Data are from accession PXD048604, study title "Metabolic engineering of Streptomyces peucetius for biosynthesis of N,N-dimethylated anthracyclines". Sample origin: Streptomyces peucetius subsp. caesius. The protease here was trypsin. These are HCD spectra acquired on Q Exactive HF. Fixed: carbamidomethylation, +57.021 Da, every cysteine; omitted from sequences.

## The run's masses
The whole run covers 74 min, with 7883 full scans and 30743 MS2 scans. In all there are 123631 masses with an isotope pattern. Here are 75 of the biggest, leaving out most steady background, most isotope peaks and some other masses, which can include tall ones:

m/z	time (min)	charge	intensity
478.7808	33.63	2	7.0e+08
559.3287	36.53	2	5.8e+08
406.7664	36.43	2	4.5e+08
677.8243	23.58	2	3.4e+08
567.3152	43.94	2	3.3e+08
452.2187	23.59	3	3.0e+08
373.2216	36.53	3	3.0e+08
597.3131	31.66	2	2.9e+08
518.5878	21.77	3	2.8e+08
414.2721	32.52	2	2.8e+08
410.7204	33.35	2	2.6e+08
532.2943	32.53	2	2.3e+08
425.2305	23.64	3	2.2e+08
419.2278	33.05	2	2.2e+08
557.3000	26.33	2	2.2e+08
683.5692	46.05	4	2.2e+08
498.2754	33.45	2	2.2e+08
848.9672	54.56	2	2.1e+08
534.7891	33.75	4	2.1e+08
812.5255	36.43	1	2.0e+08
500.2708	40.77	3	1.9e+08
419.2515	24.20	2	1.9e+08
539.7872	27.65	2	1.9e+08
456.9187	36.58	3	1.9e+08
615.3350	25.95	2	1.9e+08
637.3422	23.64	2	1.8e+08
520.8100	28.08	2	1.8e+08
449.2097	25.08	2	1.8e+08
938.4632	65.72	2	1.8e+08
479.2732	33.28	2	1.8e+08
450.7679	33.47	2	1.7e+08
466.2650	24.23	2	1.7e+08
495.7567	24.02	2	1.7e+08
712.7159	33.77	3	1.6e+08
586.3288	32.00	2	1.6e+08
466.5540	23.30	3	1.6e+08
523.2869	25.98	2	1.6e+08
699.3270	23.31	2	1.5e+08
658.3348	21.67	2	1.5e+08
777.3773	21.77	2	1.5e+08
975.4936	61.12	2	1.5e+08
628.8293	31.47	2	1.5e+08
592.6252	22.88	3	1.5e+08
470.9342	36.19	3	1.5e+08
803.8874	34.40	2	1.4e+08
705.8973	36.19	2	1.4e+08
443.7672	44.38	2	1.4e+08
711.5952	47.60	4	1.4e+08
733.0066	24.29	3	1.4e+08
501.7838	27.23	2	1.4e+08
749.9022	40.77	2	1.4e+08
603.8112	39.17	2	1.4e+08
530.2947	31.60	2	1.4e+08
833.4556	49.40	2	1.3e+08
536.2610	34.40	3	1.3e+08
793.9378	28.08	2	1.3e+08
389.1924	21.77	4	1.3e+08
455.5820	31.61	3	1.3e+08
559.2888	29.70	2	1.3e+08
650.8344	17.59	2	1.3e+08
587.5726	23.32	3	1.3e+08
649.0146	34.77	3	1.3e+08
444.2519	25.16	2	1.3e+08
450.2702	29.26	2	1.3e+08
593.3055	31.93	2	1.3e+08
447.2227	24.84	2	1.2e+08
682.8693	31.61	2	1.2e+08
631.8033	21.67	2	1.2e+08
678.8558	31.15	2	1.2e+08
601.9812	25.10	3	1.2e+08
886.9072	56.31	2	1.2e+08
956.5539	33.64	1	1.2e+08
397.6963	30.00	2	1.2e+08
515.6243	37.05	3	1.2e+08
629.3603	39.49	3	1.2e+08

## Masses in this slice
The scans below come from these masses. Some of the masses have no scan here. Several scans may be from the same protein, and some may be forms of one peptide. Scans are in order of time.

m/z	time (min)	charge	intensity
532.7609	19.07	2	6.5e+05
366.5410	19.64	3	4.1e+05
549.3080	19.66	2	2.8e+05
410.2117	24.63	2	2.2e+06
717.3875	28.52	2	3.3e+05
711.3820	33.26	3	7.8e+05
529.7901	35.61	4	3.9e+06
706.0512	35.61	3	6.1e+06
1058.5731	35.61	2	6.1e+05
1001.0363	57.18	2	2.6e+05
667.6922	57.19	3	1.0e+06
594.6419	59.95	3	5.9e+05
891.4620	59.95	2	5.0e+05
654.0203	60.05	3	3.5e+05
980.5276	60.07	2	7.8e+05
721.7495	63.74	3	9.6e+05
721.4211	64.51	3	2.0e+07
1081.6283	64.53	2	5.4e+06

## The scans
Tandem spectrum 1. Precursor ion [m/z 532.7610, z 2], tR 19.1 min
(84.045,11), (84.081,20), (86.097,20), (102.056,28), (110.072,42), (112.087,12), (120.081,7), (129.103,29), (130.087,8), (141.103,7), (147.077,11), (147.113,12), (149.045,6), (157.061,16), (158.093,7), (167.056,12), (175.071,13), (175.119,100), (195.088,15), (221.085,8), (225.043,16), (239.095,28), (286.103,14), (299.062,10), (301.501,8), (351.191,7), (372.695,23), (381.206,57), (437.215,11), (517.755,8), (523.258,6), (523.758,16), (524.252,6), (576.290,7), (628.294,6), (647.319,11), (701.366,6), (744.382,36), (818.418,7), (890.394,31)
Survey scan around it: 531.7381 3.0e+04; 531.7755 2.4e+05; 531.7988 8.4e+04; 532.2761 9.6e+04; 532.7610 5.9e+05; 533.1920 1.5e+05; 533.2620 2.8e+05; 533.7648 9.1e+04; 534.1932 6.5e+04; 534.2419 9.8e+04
Peptide call: SSEPARFDR
Estimated confidence: 75%
Other contenders: anything else (25%)
Labelled peaks: immonium E-18 84.045; immonium E 102.056; immonium R-17 112.087; immonium F 120.081; a2 147.077; b2-18 157.061; y1-17 158.093; b2 175.071; y1 175.119; b3-18 286.103; y6-17^2+ 372.695; y6^2+ 381.206; y3 437.215; precursor-18^2+ 523.758; precursor-17^2+ 524.252; y4-17 576.290; y5-17 647.319; y6-17 744.382; b8 890.394

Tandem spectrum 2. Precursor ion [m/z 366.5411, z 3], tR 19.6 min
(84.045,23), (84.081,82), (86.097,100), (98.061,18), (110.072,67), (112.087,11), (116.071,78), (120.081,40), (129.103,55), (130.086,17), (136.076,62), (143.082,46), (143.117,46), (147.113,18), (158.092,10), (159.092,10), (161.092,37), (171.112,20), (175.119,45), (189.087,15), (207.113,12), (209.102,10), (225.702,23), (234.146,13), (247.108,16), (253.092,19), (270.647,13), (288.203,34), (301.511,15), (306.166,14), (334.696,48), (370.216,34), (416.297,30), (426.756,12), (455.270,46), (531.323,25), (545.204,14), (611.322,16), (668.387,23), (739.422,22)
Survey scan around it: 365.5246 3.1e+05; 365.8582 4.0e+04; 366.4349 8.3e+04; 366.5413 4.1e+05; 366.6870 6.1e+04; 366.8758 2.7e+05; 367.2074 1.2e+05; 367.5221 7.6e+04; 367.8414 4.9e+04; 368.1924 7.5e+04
Peptide call: STGLAHDLRK
Estimated confidence: 99%
Labelled peaks: immonium K-17 84.081; immonium L/I 86.097; immonium H 110.072; immonium R-17 112.087; y1-18 129.103; y1-17 130.086; y1 147.113; a2 161.092; b2 189.087; y5^2+ 334.696; y6^2+ 370.216; y3 416.297; y7^2+ 426.756; y8^2+ 455.270; y4 531.323; y5 668.387; y6 739.422

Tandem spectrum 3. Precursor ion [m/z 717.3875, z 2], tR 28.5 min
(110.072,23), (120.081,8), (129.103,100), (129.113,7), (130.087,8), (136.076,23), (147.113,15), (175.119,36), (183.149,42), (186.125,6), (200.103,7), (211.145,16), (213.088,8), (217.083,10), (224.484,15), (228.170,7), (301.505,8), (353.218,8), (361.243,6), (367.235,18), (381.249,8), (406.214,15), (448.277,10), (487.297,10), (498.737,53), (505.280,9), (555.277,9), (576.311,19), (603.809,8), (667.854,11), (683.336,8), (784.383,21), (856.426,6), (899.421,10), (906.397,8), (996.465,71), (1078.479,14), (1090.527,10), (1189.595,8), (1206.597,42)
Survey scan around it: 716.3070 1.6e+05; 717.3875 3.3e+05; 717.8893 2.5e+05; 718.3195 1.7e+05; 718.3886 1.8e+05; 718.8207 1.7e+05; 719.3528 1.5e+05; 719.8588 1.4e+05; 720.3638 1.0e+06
Peptide call: VKPLPDTGAHGWR
Estimated confidence: 99%
Labelled peaks: immonium H 110.072; immonium R 129.113; y1 175.119; b2-17 211.145; int. PD 213.088; int. DT 217.083; b2 228.170; y9^2+ 498.737; y4 555.277; y11^2+ 603.809; y12^2+ 667.854; y6 683.336; y7 784.383; y8 899.421; y9 996.465; y11 1206.597

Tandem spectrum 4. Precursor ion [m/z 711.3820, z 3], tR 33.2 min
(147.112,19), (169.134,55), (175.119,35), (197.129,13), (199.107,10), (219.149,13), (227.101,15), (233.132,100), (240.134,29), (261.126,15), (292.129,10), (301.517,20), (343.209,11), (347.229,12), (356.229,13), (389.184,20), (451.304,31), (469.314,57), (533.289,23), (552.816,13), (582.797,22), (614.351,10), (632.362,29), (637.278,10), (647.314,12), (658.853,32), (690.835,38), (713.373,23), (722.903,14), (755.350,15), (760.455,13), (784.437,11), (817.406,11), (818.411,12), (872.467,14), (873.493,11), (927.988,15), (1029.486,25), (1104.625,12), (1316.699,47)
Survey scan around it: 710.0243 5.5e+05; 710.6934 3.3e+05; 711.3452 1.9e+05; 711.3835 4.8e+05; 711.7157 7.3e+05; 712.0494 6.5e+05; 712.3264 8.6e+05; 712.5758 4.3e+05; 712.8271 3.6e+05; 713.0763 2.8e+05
Peptide call: M(+15.99)IQGLEKPDSGSIKVGETVK
Estimated confidence: 99%
Labelled peaks: y1 147.112; b2-64 197.129; a2 233.132; b2 261.126; y3 347.229; b3 389.184; y5 533.289; y11^2+ 552.816; y6-18 614.351; y6 632.362; y13^2+ 658.853; y14^2+ 722.903; y7 760.455; y18-17^2+ 927.988; y11 1104.625; y13 1316.699

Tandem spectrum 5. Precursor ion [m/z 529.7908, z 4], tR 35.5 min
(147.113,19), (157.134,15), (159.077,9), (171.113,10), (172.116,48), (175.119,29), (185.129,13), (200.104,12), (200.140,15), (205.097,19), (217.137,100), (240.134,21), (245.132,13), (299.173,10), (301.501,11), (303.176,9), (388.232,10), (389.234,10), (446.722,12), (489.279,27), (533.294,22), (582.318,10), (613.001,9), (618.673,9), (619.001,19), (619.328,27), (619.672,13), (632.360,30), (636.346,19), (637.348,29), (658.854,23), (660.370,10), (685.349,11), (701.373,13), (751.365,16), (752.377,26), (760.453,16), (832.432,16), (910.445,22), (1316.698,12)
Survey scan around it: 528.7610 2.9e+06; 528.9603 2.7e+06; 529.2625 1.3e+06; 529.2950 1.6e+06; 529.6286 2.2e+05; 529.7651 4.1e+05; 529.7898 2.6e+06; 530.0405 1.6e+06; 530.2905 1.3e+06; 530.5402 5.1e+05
Against scan 4, the neutral mass is about 15.99 Da lighter. Recurring here: scan 4's y1, y5, y6, y7, y13 and y13^2+. Moved by the same mass: scan 4's b2 to 245.132.
Peptide call: MIQGLEKPDSGSIKVGETVK
Estimated confidence: 90%
Labelled peaks: y1 147.113; a2 217.137; b2 245.132; int. IQG 299.173; y5 533.294; y6 632.360; y13^2+ 658.854; y7 760.453; y13 1316.698

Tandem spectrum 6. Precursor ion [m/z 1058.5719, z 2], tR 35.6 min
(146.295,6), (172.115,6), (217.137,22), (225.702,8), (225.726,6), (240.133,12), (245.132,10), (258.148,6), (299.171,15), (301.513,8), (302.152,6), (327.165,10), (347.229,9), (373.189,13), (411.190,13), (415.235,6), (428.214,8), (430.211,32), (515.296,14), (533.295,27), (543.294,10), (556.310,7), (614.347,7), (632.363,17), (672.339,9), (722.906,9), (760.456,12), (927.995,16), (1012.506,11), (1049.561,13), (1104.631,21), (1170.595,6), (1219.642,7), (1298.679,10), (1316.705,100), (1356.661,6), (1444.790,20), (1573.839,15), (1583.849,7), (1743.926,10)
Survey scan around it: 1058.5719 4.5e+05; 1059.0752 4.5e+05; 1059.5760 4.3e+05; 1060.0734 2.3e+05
The same neutral mass as scan 5, at another charge and at about the same time. Recurring here: scan 5's b2, y5, y6, y7 and y13.
Peptide call: MIQGLEKPDSGSIKVGETVK
Estimated confidence: 99%
Labelled peaks: a2 217.137; b2 245.132; int. IQG 299.171; y3 347.229; b3 373.189; int. QGLE 428.214; b4 430.211; y5 533.295; b5 543.294; y6-18 614.347; y6 632.363; b6 672.339; y14^2+ 722.906; y7 760.456; y18-17^2+ 927.995; b9 1012.506; precursor-18^2+ 1049.561; y11 1104.631; y12 1219.642; y13-18 1298.679; y13 1316.705; b13 1356.661; y14 1444.790; y15 1573.839; b15 1583.849; y17 1743.926

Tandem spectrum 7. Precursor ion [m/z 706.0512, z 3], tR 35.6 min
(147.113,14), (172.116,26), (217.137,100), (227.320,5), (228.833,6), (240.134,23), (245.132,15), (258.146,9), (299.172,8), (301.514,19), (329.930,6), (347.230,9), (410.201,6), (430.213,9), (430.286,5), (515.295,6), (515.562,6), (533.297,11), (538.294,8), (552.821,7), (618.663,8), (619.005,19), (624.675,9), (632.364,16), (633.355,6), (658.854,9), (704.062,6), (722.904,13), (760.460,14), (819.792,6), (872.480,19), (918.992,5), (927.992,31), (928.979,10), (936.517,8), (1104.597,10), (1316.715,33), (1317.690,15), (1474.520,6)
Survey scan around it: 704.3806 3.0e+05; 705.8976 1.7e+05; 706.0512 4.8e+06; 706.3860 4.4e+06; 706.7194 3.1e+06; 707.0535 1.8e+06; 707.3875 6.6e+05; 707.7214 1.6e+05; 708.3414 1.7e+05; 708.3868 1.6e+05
The same neutral mass as scan 5, at another charge and at about the same time. Shared peaks include scan 5's b2, y1, y5, y6, y7, y13 and y13^2+.
Peptide call: MIQGLEKPDSGSIKVGETVK
Estimated confidence: 99%
Labelled peaks: y1 147.113; a2 217.137; b2 245.132; y5-18^2+ 258.146; int. IQG 299.172; y3 347.230; b4 430.213; y5 533.297; y11^2+ 552.821; y18^3+ 624.675; y6 632.364; y13^2+ 658.854; y14^2+ 722.904; y7 760.460; y17^2+ 872.480; y18-17^2+ 927.992; y18^2+ 936.517; y13 1316.715

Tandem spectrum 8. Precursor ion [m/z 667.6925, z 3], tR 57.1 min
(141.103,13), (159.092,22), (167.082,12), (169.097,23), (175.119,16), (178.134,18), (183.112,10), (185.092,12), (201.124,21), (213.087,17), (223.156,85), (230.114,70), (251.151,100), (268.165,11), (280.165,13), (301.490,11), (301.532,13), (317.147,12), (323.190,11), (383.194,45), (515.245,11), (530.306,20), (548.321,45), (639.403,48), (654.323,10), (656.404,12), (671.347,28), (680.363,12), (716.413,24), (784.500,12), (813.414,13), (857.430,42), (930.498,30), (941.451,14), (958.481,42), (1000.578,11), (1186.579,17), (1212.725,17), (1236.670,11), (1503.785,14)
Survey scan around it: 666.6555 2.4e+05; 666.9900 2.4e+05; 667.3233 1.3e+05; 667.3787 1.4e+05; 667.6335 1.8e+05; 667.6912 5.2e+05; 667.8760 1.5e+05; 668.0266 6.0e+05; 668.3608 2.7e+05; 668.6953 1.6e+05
Peptide call: HLPSLPAVDLTWRPTSPN
Estimated confidence: 99%
Labelled peaks: int. PA-28 141.103; immonium W 159.092; int. PS-18 167.082; int. PA 169.097; int. SL-18 183.112; int. PS 185.092; int. SL 201.124; y2-17 213.087; a2 223.156; y2 230.114; b2 251.151; int. PAV 268.165; y3 317.147; b6^2+ 323.190; int. PAVD 383.194; y5 515.245; b5-18 530.306; b5 548.321; y6-17 654.323; y6 671.347; b7 716.413; y7 857.430; b9 930.498; y8-17 941.451; y8 958.481; y10 1186.579

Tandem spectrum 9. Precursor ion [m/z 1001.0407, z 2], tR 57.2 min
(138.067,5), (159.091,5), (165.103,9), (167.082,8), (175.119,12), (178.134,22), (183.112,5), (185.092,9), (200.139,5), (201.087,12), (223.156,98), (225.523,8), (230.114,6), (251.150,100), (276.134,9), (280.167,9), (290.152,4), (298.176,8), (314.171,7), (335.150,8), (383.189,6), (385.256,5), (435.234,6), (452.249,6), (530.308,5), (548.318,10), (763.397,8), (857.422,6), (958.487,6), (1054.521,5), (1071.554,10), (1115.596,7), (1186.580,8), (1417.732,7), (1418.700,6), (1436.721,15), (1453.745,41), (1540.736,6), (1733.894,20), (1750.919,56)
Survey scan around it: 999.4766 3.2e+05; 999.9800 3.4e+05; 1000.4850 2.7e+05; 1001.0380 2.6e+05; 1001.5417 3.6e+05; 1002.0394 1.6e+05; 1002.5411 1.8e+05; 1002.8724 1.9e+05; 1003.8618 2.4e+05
The same neutral mass as scan 8, in a different charge state and at about the same time. The peaks in common include that scan's b2, b5, y2, y7, y8 and y10.
Peptide call: HLPSLPAVDLTWRPTSPN
Estimated confidence: 90%
Labelled peaks: immonium W 159.091; int. PS-18 167.082; int. PS 185.092; a2 223.156; y2 230.114; b2 251.150; int. LPS-18 280.167; int. LPS 298.176; int. PAVD 383.189; b4 435.234; b5-18 530.308; b5 548.318; y7 857.422; y8 958.487; y9-17 1054.521; y9 1071.554; y10 1186.580; y13-17 1436.721; y13 1453.745; y16-17 1733.894; y16 1750.919

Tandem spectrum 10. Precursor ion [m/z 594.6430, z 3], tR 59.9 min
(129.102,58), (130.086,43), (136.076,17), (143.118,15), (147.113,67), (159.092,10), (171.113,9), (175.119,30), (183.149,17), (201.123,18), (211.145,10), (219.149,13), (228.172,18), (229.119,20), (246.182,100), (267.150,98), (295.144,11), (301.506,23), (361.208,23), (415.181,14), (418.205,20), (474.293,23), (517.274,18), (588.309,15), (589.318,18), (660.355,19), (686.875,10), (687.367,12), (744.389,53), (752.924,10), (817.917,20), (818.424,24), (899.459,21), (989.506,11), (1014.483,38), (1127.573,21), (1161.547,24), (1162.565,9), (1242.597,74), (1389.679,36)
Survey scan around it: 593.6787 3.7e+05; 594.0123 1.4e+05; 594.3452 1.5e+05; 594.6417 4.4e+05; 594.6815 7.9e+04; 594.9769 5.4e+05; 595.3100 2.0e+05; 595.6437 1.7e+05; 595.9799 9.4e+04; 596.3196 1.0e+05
Peptide call: FFDNLRESLADLDVK
Estimated confidence: 99%
Labelled peaks: y1-18 129.102; y1-17 130.086; y1 147.113; int. SL 201.123; y2-18 228.172; int. DL 229.119; y2 246.182; a2 267.150; b2 295.144; y3 361.208; int. ADLD 415.181; y4 474.293; y5 589.318; y6 660.355; y12^2+ 686.875; y13^2+ 744.389; y14^2+ 817.917; y14^2+ isotope 818.424; y9 989.506

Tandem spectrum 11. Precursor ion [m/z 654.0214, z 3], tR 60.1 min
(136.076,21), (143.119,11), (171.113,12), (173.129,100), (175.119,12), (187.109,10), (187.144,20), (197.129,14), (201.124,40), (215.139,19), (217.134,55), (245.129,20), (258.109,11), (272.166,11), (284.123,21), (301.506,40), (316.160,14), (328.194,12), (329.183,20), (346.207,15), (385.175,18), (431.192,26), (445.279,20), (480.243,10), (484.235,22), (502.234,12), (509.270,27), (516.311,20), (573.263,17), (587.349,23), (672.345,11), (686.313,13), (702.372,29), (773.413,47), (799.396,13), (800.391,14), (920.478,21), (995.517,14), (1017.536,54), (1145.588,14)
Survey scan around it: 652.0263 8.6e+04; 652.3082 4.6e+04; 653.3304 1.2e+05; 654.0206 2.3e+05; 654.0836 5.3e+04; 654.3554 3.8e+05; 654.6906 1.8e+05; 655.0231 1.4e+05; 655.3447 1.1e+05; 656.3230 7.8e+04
Peptide call: SIDSVVTLGAPFADAAVQAK
Estimated confidence: 99%
Labelled peaks: int. LG-28 143.119; int. LG 171.113; a2 173.129; int. SV 187.109; int. TL-28 187.144; int. TL-18 197.129; b2 201.124; int. TL 215.139; int. PF-28 217.134; int. PF 245.129; int. ADA 258.109; y3-18 328.194; y3-17 329.183; y3 346.207; b4-18 385.175; int. PFAD 431.192; y4 445.279; b5-18 484.235; y10^2+ 509.270; y5 516.311; int. PFADAA 573.263; y6 587.349; b7 702.372; y8 773.413; y9 920.478; y10 1017.536; y12 1145.588

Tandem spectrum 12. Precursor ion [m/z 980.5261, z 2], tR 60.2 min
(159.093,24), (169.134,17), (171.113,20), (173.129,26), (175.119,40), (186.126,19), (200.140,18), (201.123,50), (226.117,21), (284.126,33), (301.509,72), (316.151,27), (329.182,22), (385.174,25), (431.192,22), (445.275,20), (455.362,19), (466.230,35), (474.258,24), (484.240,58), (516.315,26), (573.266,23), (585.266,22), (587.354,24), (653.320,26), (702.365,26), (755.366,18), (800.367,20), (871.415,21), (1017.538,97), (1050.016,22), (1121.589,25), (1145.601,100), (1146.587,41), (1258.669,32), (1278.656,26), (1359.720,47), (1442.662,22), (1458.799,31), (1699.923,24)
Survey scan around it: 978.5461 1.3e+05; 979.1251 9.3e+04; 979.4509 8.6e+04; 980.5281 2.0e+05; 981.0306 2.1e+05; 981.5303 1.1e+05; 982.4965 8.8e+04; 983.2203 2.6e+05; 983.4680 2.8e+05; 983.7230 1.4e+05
Same neutral mass as scan 11, in a different charge state and at about the same time. Shared peaks include that scan's b2, b7, y4, y5, y6, y10 and y12.
Peptide call: SIDSVVTLGAPFADAAVQAK
Estimated confidence: 99%
Labelled peaks: int. LG 171.113; a2 173.129; y2-18 200.140; b2 201.123; int. GAP 226.117; b3 316.151; y3-17 329.182; b4-18 385.174; int. PFAD 431.192; y4 445.275; b5-18 484.240; y5 516.315; int. PFADAA 573.266; y6 587.354; b7 702.365; y10 1017.538; y12 1145.601; b13 1258.669; y14 1359.720; y15 1458.799

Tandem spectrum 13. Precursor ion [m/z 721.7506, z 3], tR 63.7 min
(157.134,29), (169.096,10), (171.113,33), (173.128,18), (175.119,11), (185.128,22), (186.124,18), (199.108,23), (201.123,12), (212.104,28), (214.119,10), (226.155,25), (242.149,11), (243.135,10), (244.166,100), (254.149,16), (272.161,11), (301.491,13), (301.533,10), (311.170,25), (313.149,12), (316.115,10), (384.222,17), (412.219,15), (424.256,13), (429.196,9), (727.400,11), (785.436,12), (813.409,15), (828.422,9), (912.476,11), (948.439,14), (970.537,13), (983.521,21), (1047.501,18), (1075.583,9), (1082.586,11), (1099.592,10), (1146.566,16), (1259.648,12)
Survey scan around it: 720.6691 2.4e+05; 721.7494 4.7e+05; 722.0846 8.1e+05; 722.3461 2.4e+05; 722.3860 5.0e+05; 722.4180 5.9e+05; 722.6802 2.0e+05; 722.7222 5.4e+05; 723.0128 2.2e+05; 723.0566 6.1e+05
Peptide call: TPNVLIALELEGKN(+0.98)ELAIPK
Estimated confidence: 80%
Other contenders: anything else (20%)
Labelled peaks: a2 171.113; b2 199.108; y2-18 226.155; y2 244.166; int. PNV 311.170; b3 313.149; y7-18^2+ 384.222; b4 412.219; int. PNVL 424.256; int. ELEG 429.196; y7 785.436; y10-17 1082.586; y10 1099.592

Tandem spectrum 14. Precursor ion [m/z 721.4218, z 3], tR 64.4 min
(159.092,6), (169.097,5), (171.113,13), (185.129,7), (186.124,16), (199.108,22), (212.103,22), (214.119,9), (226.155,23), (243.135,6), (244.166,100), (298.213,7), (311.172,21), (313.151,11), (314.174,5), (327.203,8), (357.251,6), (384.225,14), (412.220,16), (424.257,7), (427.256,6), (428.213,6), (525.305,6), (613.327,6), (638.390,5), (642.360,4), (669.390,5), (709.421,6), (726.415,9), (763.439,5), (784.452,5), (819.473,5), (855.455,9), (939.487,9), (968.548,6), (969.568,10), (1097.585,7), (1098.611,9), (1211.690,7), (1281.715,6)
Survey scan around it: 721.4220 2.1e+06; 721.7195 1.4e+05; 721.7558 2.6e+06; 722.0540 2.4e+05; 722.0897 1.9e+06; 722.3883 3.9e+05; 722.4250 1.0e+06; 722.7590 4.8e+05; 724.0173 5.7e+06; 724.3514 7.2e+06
Peptide call: TPNVLIALELEGKNELAIPK
Estimated confidence: 99%
Labelled peaks: a2 171.113; int. IA 185.129; int. GK 186.124; b2 199.108; int. PN 212.103; int. NV 214.119; y2-18 226.155; int. LE 243.135; y2 244.166; int. LIA 298.213; int. PNV 311.172; b3 313.151; int. ALE 314.174; y6-17^2+ 327.203; y3 357.251; y7-17^2+ 384.225; b4 412.220; int. PNVL 424.257; int. IALE 427.256; int. NELA 428.213; b5 525.305; b6 638.390; b7 709.421; y7 784.452; y15^2+ 819.473; y9 969.568; y10 1098.611; y11 1211.690

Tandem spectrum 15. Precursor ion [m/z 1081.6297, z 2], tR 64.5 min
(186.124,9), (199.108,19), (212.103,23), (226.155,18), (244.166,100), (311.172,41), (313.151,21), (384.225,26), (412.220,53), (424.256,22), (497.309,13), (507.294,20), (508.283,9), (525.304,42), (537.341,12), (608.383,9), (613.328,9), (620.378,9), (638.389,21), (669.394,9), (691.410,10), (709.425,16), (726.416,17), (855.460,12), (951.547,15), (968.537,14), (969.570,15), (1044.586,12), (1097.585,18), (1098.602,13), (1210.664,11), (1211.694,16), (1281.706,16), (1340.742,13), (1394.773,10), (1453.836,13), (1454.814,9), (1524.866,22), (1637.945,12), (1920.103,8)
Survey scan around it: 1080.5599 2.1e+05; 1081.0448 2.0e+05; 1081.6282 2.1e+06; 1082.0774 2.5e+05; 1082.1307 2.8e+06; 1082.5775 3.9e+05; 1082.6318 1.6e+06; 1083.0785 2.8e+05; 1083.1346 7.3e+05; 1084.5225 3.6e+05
Same neutral mass as scan 14, at another charge and at about the same time. The peaks in common include that scan's b3, b4, b5, b6, b7, y2, y9 and y11.
Peptide call: TPNVLIALELEGKNELAIPK
Estimated confidence: 99%
Labelled peaks: int. GK 186.124; b2 199.108; int. PN 212.103; y2-18 226.155; y2 244.166; int. PNV 311.172; b3 313.151; a4 384.225; b4 412.220; int. PNVL 424.256; a5 497.309; b5-18 507.294; b5-17 508.283; b5 525.304; int. PNVLI 537.341; b6-18 620.378; b6 638.389; b7-18 691.410; b7 709.425; b9 951.547; y9 969.570; y11 1211.694; y12 1340.742; y13 1453.836; y14 1524.866; y15 1637.945

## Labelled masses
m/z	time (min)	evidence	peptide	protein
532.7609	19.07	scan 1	SSEPARFDR (uncertain)	apeB, if the peptide is right
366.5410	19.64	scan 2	STGLAHDLRK	nuoD
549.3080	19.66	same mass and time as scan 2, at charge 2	STGLAHDLRK	nuoD
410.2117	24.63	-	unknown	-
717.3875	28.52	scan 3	VKPLPDTGAHGWR	apeB
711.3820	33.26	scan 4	M(+15.99)IQGLEKPDSGSIKVGETVK	-
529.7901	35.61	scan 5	MIQGLEKPDSGSIKVGETVK	-
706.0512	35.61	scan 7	MIQGLEKPDSGSIKVGETVK	-
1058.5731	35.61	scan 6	MIQGLEKPDSGSIKVGETVK	-
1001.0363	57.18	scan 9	HLPSLPAVDLTWRPTSPN	LON peptidase substrate-binding domain-containing protein (A0ABY6I437)
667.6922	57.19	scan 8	HLPSLPAVDLTWRPTSPN	LON peptidase substrate-binding domain-containing protein (A0ABY6I437)
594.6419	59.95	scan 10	FFDNLRESLADLDVK	-
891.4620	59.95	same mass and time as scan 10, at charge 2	FFDNLRESLADLDVK	-
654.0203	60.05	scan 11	SIDSVVTLGAPFADAAVQAK	-
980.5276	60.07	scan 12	SIDSVVTLGAPFADAAVQAK	-
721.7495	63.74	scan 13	TPNVLIALELEGKN(+0.98)ELAIPK (uncertain)	-
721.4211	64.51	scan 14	TPNVLIALELEGKNELAIPK	-
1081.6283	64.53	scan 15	TPNVLIALELEGKNELAIPK	-